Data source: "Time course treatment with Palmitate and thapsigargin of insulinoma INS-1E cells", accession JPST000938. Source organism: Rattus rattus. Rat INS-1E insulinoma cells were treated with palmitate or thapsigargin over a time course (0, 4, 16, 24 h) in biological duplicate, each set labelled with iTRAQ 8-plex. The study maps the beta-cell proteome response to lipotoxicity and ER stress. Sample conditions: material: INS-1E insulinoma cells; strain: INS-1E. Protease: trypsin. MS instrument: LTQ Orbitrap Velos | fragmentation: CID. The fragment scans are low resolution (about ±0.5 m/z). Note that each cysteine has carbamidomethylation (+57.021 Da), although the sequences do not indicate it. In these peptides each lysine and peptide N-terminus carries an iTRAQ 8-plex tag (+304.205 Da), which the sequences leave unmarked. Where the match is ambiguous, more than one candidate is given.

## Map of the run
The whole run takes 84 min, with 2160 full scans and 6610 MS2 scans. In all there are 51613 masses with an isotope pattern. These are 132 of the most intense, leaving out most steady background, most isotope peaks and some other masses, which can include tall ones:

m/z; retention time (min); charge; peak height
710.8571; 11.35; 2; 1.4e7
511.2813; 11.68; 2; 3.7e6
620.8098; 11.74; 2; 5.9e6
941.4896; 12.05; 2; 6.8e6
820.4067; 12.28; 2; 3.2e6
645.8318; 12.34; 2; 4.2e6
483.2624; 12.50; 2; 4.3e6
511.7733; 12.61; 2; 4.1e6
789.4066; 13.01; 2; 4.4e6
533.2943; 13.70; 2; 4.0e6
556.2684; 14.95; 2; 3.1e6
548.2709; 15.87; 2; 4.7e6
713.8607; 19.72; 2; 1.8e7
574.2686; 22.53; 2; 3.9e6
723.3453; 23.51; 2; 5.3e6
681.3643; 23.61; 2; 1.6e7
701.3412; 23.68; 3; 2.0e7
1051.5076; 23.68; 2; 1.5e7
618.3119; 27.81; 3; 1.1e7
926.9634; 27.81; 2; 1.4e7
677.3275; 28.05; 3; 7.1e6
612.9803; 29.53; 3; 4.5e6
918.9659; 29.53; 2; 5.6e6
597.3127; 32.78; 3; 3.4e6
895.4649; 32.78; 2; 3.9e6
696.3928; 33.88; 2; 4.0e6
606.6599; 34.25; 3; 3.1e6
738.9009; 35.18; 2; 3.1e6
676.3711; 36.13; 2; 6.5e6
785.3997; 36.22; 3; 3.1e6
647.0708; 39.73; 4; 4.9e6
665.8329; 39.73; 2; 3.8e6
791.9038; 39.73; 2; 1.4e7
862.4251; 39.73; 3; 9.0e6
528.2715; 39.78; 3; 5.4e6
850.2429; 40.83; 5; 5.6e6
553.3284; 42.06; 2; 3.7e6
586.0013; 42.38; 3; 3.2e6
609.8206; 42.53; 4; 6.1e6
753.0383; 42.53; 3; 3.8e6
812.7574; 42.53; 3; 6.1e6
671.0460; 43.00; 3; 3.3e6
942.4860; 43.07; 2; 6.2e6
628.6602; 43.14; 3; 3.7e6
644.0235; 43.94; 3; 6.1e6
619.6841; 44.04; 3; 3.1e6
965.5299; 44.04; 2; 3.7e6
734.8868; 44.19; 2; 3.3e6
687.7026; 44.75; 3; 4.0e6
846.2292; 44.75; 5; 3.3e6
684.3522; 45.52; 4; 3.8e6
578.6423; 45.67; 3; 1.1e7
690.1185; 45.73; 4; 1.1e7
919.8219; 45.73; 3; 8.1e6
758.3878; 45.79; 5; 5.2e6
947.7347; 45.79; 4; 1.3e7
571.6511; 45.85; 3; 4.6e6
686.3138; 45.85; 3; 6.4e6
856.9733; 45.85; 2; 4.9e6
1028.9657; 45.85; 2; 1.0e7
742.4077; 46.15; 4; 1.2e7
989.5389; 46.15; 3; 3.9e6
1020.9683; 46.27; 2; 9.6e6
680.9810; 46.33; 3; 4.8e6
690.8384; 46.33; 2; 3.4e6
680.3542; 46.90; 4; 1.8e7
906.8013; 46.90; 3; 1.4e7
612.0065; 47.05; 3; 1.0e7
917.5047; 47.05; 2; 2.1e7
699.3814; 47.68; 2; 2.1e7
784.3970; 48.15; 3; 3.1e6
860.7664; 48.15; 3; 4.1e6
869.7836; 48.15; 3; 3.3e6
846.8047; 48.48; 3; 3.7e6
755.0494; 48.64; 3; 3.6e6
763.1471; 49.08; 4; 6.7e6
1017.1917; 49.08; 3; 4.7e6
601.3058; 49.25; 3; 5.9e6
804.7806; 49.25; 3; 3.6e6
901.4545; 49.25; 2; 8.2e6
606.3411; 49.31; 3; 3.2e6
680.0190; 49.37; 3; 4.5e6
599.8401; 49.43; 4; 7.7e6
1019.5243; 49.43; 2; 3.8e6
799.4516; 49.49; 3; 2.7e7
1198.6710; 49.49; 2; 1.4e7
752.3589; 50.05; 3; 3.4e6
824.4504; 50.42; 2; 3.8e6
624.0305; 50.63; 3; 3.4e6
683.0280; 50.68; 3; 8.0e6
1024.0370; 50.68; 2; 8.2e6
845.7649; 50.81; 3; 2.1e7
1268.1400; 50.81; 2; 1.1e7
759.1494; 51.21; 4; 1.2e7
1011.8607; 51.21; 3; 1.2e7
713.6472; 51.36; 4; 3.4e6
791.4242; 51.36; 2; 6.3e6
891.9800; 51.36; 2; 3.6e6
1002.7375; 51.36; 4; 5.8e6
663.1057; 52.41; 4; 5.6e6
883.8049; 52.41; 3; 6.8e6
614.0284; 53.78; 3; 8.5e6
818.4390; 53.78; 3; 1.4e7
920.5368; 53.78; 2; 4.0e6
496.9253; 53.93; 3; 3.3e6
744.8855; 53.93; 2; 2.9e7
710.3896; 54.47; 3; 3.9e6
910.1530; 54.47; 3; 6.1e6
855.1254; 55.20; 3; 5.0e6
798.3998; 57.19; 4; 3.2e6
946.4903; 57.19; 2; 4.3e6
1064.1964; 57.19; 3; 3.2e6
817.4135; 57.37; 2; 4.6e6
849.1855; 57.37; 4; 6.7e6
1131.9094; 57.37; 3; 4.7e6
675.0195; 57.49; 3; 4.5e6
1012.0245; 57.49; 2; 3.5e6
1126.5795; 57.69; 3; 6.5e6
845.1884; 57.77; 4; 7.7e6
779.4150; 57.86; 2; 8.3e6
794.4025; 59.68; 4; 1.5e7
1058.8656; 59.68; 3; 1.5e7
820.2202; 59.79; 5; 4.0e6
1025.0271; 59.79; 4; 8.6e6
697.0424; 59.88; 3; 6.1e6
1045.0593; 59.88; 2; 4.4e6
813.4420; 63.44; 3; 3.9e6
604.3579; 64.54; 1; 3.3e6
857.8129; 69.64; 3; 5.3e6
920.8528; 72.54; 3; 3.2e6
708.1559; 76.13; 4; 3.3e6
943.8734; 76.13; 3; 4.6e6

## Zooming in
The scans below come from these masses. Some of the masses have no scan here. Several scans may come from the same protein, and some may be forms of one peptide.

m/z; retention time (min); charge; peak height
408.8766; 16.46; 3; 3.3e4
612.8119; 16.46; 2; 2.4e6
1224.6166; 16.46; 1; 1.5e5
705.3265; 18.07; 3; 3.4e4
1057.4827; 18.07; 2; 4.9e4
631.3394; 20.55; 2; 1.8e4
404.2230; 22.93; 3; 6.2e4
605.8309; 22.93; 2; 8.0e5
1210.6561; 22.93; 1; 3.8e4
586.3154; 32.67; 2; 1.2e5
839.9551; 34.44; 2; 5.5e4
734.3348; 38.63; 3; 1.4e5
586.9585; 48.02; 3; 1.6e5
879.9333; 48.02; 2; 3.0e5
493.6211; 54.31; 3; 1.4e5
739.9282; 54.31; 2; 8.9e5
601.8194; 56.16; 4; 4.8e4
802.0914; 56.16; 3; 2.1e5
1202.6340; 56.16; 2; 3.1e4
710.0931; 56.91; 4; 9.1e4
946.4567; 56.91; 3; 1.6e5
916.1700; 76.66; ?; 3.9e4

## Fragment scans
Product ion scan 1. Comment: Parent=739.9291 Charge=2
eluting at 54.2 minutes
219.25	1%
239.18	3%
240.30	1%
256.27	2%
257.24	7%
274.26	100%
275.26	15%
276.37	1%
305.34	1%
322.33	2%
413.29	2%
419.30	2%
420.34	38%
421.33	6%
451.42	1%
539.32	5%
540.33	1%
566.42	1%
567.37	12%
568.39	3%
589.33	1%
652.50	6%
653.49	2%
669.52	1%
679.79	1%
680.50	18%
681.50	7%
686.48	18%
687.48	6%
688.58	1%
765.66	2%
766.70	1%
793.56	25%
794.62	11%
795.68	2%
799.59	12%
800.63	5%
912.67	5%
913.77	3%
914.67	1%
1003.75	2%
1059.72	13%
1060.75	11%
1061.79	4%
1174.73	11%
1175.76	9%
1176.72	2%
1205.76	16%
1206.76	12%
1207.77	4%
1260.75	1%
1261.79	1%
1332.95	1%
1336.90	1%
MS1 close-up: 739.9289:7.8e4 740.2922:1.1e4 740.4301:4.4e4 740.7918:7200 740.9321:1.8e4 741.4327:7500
Peaks accounted for: y2 +VR = 274.26, y6 = 686.48, y7 +L = 799.59, y8 +I = 912.67, y9 +F = 1059.72, b1 +D = 420.34, b2 +F = 567.37, b3 +I = 680.50, b4 +L = 793.56, b8 = 1205.76, y2-H2O = 256.27, y2-NH3 = 257.24, a2 = 539.32, a3 = 652.50, b1 isotope = 421.33, b2 isotope = 568.39, b3 isotope = 681.50, y6 isotope = 687.48, b4 isotope = 794.62, y7 isotope = 800.63, y8 isotope = 913.77, y9 isotope = 1060.75, b8 isotope = 1206.76
Candidate peptides:
- DFILPISDVR, probability 99%
Protein: Monofunctional C1-tetrahydrofolate synthase, mitochondrial (Mthfd1l, B2GUZ3, Rattus norvegicus)

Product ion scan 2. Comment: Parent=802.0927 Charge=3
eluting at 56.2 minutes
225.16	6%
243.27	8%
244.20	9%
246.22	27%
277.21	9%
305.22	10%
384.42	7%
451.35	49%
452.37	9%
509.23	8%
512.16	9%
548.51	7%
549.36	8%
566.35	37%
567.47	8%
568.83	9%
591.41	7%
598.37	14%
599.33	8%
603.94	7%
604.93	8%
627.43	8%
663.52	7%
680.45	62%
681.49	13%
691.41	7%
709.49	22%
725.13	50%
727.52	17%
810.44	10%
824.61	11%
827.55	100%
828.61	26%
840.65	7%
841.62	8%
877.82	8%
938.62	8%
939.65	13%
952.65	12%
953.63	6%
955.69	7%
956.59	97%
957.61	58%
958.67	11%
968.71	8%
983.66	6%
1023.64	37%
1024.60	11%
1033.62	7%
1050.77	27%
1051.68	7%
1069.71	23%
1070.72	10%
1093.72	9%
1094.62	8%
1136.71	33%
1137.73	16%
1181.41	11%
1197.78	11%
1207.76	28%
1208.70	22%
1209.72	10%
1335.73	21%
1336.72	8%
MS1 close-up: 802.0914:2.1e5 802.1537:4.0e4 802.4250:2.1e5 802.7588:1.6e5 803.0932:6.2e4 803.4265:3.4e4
Peaks accounted for: y1 +K = 451.35, y2 +D = 566.35, y3 +N = 680.45, y4 +F = 827.55, y5 +E = 956.59, y6 +L = 1069.71, y7 +Q = 1197.78, b2 +GM(ox) = 509.23, b4 +SI = 709.49, b5 +D = 824.61, b6 +Q = 952.65, b7 +A = 1023.64, b8 +L = 1136.71, b8^2+ = 568.83, b9 +A = 1207.76, b10 +Q = 1335.73, b11^2+ +L = 725.13, y2-H2O = 548.51, y2-NH3 = 549.36, y3-NH3 = 663.52, y4-NH3 = 810.44, y5-H2O = 938.62, b15-H2O^2+ = 968.71, y14-H2O^2+ or y5-NH3 = 939.65, y1 isotope = 452.37, y2 isotope = 567.47, y3 isotope = 681.49, y4 isotope = 828.61, b6 isotope = 953.63, y5 isotope = 957.61, b7 isotope = 1024.60, y6 isotope = 1070.72, b8 isotope = 1137.73, b9 isotope = 1208.70, b10 isotope = 1336.72
Candidate peptides:
- GM(ox)SIDQALAQLEFNDK, probability 99%
Protein: Large ribosomal subunit protein uL22m (Mrpl22, P0C2C0, Rattus norvegicus)

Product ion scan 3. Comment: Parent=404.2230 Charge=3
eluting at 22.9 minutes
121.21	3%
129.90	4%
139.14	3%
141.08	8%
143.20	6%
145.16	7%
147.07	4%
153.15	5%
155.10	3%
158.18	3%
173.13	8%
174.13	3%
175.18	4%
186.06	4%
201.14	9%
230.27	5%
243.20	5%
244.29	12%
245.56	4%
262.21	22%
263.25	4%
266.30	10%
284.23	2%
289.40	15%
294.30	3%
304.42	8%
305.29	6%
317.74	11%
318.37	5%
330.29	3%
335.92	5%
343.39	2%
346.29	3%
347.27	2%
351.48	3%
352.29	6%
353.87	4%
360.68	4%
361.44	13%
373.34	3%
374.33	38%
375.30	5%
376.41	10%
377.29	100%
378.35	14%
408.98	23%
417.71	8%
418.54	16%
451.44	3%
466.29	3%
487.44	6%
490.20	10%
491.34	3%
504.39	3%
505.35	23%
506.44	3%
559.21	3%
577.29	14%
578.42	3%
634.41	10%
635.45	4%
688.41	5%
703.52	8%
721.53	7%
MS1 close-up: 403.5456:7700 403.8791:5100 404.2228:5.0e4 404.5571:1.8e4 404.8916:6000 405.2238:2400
Peaks accounted for: y1 +R = 175.18, y2 +S = 262.21, y3 +D = 377.29, y4 +I = 490.20, y5 +S = 577.29, y5^2+ = 289.40, b2 +SL = 505.35, b3 +E = 634.41, b3^2+ = 317.74, b4 +S = 721.53, b4^2+ = 361.44, b5^2+ +I = 417.71, y1-NH3 = 158.18, b5-H2O^2+ = 408.98, y3 isotope = 378.35, y4 isotope = 491.34, b2 isotope = 506.44, y5 isotope = 578.42, b3 isotope = 635.45
Candidate peptides:
- SLESIDSR, probability 99%
Protein: Large ribosomal subunit protein eL30 (Rpl30l1, M0RD99, Rattus norvegicus)

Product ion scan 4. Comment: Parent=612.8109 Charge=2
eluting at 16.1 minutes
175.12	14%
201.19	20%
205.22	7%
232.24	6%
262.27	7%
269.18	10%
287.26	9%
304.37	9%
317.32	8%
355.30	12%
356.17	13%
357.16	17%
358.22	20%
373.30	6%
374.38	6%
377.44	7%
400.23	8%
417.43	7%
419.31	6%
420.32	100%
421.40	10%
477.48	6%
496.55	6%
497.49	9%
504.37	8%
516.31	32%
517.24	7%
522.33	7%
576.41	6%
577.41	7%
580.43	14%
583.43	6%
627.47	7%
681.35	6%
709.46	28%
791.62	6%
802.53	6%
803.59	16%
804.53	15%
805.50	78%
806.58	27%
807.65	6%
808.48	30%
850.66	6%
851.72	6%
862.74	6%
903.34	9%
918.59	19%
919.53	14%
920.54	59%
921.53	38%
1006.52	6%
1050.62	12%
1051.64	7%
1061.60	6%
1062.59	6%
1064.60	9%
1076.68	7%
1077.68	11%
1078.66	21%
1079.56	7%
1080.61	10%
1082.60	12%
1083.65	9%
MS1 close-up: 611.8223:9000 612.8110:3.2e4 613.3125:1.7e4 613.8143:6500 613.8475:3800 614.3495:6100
Peaks accounted for: y1 +R = 175.12, y2 +E = 304.37, y3 +I = 417.43, y4 +V = 516.31, y6 +CE = 805.50, b1 +D = 420.32, b2 +C = 580.43, b3 +E = 709.46, b4 +V = 808.48, b6 +IE = 1050.62, y2-NH3 = 287.26, y3-NH3 = 400.23, y5-H2O = 627.47, a3 = 681.35, b1 isotope = 421.40, y4 isotope = 517.24, y6 isotope = 806.58, b6 isotope = 1051.64
Candidate peptides:
- DCEVIER, probability 99%
Protein: Dynamin-1-like protein (Dnm1l, O35303, Rattus norvegicus)

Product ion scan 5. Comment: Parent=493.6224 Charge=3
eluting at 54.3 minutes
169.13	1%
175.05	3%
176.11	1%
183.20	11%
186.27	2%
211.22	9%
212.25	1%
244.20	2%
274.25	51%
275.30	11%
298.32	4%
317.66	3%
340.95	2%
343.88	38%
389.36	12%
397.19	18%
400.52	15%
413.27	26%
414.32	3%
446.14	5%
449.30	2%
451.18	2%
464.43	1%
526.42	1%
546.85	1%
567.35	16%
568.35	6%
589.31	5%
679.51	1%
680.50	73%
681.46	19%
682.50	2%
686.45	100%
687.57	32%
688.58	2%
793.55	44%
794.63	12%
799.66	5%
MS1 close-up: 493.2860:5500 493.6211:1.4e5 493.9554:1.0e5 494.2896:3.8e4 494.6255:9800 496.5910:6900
Same neutral mass as scan 1, at another charge and at about the same time. Recurring here: scan 1's b2, b3, b4, y2, y6 and y7.
Peaks accounted for: y1 +R = 175.05, y2 +V = 274.25, y3 +D = 389.36, y5 +IS = 589.31, y6 +P = 686.45, y6^2+ = 343.88, y7 +L = 799.66, y7^2+ = 400.52, b2 +DF = 567.35, b3 +I = 680.50, b4 +L = 793.55, b2 isotope = 568.35, b3 isotope = 681.46, y6 isotope = 687.57, b4 isotope = 794.63
Candidate peptides:
- DFILPISDVR, probability 99%
Protein: Monofunctional C1-tetrahydrofolate synthase, mitochondrial (Mthfd1l, B2GUZ3, Rattus norvegicus)

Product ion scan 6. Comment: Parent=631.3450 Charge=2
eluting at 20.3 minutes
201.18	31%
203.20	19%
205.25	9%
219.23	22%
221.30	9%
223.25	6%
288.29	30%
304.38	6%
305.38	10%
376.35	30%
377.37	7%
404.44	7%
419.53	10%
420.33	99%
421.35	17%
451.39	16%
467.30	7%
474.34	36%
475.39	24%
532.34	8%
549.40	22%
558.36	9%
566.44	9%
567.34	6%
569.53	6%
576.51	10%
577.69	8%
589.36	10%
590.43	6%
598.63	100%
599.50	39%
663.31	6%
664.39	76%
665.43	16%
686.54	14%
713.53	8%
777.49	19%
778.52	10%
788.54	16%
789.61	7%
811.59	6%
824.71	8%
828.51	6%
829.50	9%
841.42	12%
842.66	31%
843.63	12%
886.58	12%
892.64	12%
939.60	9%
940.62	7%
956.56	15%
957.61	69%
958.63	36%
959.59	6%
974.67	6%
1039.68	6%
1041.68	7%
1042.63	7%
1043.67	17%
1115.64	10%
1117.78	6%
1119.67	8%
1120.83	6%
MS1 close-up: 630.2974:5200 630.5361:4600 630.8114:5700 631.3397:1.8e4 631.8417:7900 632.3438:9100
Peaks accounted for: no assignments
Candidate peptides: no confident match

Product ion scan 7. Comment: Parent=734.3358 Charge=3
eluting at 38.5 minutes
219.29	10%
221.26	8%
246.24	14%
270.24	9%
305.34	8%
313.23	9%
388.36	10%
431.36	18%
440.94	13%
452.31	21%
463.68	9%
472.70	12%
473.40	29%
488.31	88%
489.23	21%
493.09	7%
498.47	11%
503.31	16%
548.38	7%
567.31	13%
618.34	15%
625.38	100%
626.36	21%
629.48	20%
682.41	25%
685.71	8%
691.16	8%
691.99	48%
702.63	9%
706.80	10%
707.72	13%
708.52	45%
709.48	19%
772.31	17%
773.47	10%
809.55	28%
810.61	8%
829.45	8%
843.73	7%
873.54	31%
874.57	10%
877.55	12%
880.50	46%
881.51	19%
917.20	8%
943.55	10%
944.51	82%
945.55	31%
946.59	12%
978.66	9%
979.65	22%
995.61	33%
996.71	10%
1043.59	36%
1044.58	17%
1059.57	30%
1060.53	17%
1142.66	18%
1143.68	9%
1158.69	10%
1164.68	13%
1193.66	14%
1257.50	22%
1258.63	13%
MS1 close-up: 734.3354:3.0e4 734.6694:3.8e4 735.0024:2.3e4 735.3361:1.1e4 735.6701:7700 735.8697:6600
Peaks accounted for: y2 +AR = 246.24, y4 +NA = 431.36, y5 +G = 488.31, y6 +H = 625.38, y6^2+ = 313.23, y7 +M(ox) = 772.31, y8 +T = 873.54, y10 +DA = 1059.57, y11 +V = 1158.69, b1 +M(ox) = 452.31, b2 +D = 567.31, b3 +D = 682.41, b4 +F = 829.45, b6 +DV = 1043.59, b7 +V = 1142.66, b15^2+ = 978.66, y12^2+ or b8^2+ = 629.48, y9 or b5 = 944.51, y5 isotope = 489.23, y6 isotope = 626.36, y7 isotope = 773.47, y8 isotope = 874.57, b6 isotope = 1044.58, y10 isotope = 1060.53, b7 isotope = 1143.68
Candidate peptides:
- M(ox)DDFDVVDATM(ox)HGNAAR, probability 99%
Protein: Histone-lysine N-methyltransferase 2B (Kmt2b, A0A0G2K1E3, Rattus norvegicus)

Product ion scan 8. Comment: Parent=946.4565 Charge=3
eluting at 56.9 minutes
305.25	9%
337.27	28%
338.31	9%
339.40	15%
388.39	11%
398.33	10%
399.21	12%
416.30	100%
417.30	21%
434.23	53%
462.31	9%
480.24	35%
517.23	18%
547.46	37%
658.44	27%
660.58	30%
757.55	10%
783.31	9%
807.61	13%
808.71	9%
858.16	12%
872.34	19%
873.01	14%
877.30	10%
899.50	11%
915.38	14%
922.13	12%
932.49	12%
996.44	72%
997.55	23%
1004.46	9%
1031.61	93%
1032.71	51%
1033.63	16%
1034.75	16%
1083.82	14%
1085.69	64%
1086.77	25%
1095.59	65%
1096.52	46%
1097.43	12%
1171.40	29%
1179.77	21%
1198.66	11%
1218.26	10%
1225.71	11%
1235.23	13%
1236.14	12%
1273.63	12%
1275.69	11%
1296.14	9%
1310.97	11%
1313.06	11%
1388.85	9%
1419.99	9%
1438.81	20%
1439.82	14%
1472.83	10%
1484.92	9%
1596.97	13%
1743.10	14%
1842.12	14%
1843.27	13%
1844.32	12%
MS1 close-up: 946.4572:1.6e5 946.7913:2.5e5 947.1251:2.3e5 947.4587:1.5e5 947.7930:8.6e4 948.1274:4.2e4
Peaks accounted for: y4 = 480.24, y8 = 899.50, y9 +P = 996.44, y10 +V = 1095.59, y15^2+ = 877.30, b1 +E = 434.23, b2 +I = 547.46, b3 +L = 660.58, b4 +F = 807.61, b6 +YD = 1085.69, b11 = 1743.10, b11^2+ = 872.34, b12 +V = 1842.12, b17^2+ = 1179.77, y2-NH3 = 305.25, y4-H2O = 462.31, y9 isotope = 997.55, b6 isotope = 1086.77, y10 isotope = 1096.52, b12 isotope = 1843.27
Candidate peptides:
- EILFYDRILCDVPCSGDGTM(ox)R, probability 99%
Protein: tRNA (cytosine(34)-C(5))-methyltransferase (Nsun2, D4A3S8, Rattus norvegicus)

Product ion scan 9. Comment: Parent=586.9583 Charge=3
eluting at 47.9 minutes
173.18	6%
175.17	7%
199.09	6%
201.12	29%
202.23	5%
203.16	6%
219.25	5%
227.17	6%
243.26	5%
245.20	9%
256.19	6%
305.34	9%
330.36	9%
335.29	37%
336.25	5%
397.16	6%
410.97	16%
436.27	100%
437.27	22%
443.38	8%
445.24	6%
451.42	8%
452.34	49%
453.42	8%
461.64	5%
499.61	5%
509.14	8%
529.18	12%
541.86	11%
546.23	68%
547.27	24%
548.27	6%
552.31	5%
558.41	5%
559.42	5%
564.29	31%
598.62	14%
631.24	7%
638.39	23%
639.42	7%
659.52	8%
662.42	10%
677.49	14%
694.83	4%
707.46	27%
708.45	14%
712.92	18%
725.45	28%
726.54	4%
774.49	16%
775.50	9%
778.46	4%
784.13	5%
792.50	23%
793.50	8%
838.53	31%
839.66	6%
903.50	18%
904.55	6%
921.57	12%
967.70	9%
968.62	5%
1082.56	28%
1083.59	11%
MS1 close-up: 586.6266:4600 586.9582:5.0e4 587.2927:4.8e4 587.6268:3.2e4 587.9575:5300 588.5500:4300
Peaks accounted for: y1 +R = 175.17, y2 +C = 335.29, y3 +T = 436.27, y4 +Q = 564.29, y5 +L = 677.49, y6 +D = 792.50, y7 +E = 921.57, b1 +F = 452.34, b3 +GE = 638.39, b4 +S = 725.45, b5 +I = 838.53, b6 +E = 967.70, b7 +D = 1082.56, b7^2+ = 541.86, b8^2+ +L = 598.62, b9^2+ +Q = 662.42, b10^2+ +T = 712.92, y7-H2O = 903.50, y9-H2O^2+ = 552.31, b4-H2O = 707.46, b11-H2O^2+ = 784.13, y3 isotope = 437.27, b1 isotope = 453.42, b3 isotope = 639.42, b4-H2O isotope = 708.45, b4 isotope = 726.54, y6 isotope = 793.50, b5 isotope = 839.66, y7-H2O isotope = 904.55, b6 isotope = 968.62, b7 isotope = 1083.59
Candidate peptides:
- FGESIEDLQTCR, probability 99%
Protein: GPI alpha-1,4-mannosyltransferase I, stabilizing subunit (Pigx, Q60GF7, Rattus norvegicus)

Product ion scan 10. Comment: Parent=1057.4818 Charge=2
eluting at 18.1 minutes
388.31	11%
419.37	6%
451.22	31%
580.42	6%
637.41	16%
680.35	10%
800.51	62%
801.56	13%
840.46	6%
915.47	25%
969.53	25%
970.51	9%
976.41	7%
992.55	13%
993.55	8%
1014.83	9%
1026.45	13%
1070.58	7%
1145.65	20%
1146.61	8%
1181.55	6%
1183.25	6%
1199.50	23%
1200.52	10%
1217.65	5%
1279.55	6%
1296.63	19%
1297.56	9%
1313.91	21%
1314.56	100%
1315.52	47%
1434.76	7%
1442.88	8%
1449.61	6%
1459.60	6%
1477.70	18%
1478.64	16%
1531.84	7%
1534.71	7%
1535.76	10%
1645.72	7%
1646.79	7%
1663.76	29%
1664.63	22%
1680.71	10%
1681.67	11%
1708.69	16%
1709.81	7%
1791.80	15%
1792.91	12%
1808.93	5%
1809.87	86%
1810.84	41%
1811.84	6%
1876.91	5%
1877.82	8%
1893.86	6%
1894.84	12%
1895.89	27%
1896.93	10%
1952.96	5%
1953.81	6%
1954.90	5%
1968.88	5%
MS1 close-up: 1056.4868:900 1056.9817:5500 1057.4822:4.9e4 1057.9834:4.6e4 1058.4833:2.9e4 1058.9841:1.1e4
Peaks accounted for: y1 +K = 451.22, y2 +E = 580.42, y3 +G = 637.41, y4 +Y = 800.51, y5 +D = 915.47, y7 +TE = 1145.65, y9 +CE = 1434.76, y11 +CN = 1708.69, b3 +TCN = 680.35, b4 +C = 840.46, b5 +E = 969.53, b6 +T = 1070.58, b7 +E = 1199.50, b8 +D = 1314.56, b9 +Y = 1477.70, b10 +G = 1534.71, b11 +E = 1663.76, y6-H2O = 1026.45, y10-NH3 = 1531.84, b7-H2O = 1181.55, b8-H2O = 1296.63, b9-H2O = 1459.60, b11-H2O = 1645.72, a9 = 1449.61, y4 isotope = 801.56, b5 isotope = 970.51, y7 isotope = 1146.61, b7 isotope = 1200.52, b8 isotope = 1315.52, b9 isotope = 1478.64, b11 isotope = 1664.63, y11 isotope = 1709.81
Candidate peptides:
- TCNCETEDYGEK, probability 99%
Protein: Heterogeneous nuclear ribonucleoprotein U (Hnrnpu, Q6IMY8, Rattus norvegicus)

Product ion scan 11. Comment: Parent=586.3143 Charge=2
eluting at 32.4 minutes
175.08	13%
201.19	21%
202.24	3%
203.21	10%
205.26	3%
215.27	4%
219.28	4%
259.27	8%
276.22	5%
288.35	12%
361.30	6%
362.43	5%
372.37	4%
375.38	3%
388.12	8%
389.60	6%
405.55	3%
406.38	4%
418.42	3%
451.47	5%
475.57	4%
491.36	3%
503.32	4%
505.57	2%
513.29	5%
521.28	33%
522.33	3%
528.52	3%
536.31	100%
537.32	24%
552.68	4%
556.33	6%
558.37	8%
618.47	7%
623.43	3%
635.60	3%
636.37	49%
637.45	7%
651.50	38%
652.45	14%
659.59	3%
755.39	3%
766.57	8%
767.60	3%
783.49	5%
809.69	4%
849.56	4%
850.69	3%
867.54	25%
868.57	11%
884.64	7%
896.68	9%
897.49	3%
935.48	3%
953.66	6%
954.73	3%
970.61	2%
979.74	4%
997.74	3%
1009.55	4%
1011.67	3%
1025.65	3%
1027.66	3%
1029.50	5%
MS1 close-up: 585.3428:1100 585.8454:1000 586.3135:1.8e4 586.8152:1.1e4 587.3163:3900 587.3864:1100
Peaks accounted for: y1 +R = 175.08, y2 +T = 276.22, y4 +FI = 536.31, y5 +D = 651.50, y6 +D = 766.57, b1 +T = 406.38, b2 +D = 521.28, b3 +D = 636.37, b4 +F = 783.49, b5 +I = 896.68, b6 +T = 997.74, y2-NH3 = 259.27, y3-NH3 = 372.37, b2-H2O = 503.32, b3-H2O = 618.47, b6-H2O = 979.74, b2 isotope = 522.33, y4 isotope = 537.32, b3 isotope = 637.45, y5 isotope = 652.45, y6 isotope = 767.60, b5 isotope = 897.49
Candidate peptides:
- TDDFITR, probability 99%
Protein: Zinc finger TRAF-type-containing protein 1 (Zftraf1, P0DW89, Rattus norvegicus)

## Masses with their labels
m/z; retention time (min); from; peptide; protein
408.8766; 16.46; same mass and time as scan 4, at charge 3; DCEVIER; Dnm1l
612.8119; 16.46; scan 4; DCEVIER; Dnm1l
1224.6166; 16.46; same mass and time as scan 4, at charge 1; DCEVIER; Dnm1l
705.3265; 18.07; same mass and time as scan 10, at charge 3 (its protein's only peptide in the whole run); TCNCETEDYGEK; Hnrnpu (rests on one peptide)
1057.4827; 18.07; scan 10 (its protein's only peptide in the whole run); TCNCETEDYGEK; Hnrnpu (rests on one peptide)
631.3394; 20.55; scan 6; unlabelled; -
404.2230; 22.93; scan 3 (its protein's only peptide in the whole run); SLESIDSR; Rpl30l1 (rests on one peptide)
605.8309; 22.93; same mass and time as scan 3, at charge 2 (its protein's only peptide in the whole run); SLESIDSR; Rpl30l1 (rests on one peptide)
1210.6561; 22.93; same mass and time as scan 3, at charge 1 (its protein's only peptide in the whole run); SLESIDSR; Rpl30l1 (rests on one peptide)
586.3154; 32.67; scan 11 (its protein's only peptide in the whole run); TDDFITR; Zftraf1 (rests on one peptide)
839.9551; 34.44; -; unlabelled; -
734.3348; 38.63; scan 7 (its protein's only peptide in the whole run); M(ox)DDFDVVDATM(ox)HGNAAR; Kmt2b (rests on one peptide)
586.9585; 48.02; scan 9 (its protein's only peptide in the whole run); FGESIEDLQTCR; Pigx (rests on one peptide)
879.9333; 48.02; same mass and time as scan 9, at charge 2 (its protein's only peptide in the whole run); FGESIEDLQTCR; Pigx (rests on one peptide)
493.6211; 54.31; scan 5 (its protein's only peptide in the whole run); DFILPISDVR; Mthfd1l (rests on one peptide)
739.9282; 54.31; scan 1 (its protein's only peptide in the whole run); DFILPISDVR; Mthfd1l (rests on one peptide)
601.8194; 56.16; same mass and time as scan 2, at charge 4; GM(ox)SIDQALAQLEFNDK; Mrpl22
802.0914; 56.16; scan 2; GM(ox)SIDQALAQLEFNDK; Mrpl22
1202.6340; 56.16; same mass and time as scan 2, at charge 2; GM(ox)SIDQALAQLEFNDK; Mrpl22
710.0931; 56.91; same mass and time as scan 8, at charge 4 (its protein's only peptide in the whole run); EILFYDRILCDVPCSGDGTM(ox)R; Nsun2 (rests on one peptide)
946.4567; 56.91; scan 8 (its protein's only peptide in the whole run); EILFYDRILCDVPCSGDGTM(ox)R; Nsun2 (rests on one peptide)
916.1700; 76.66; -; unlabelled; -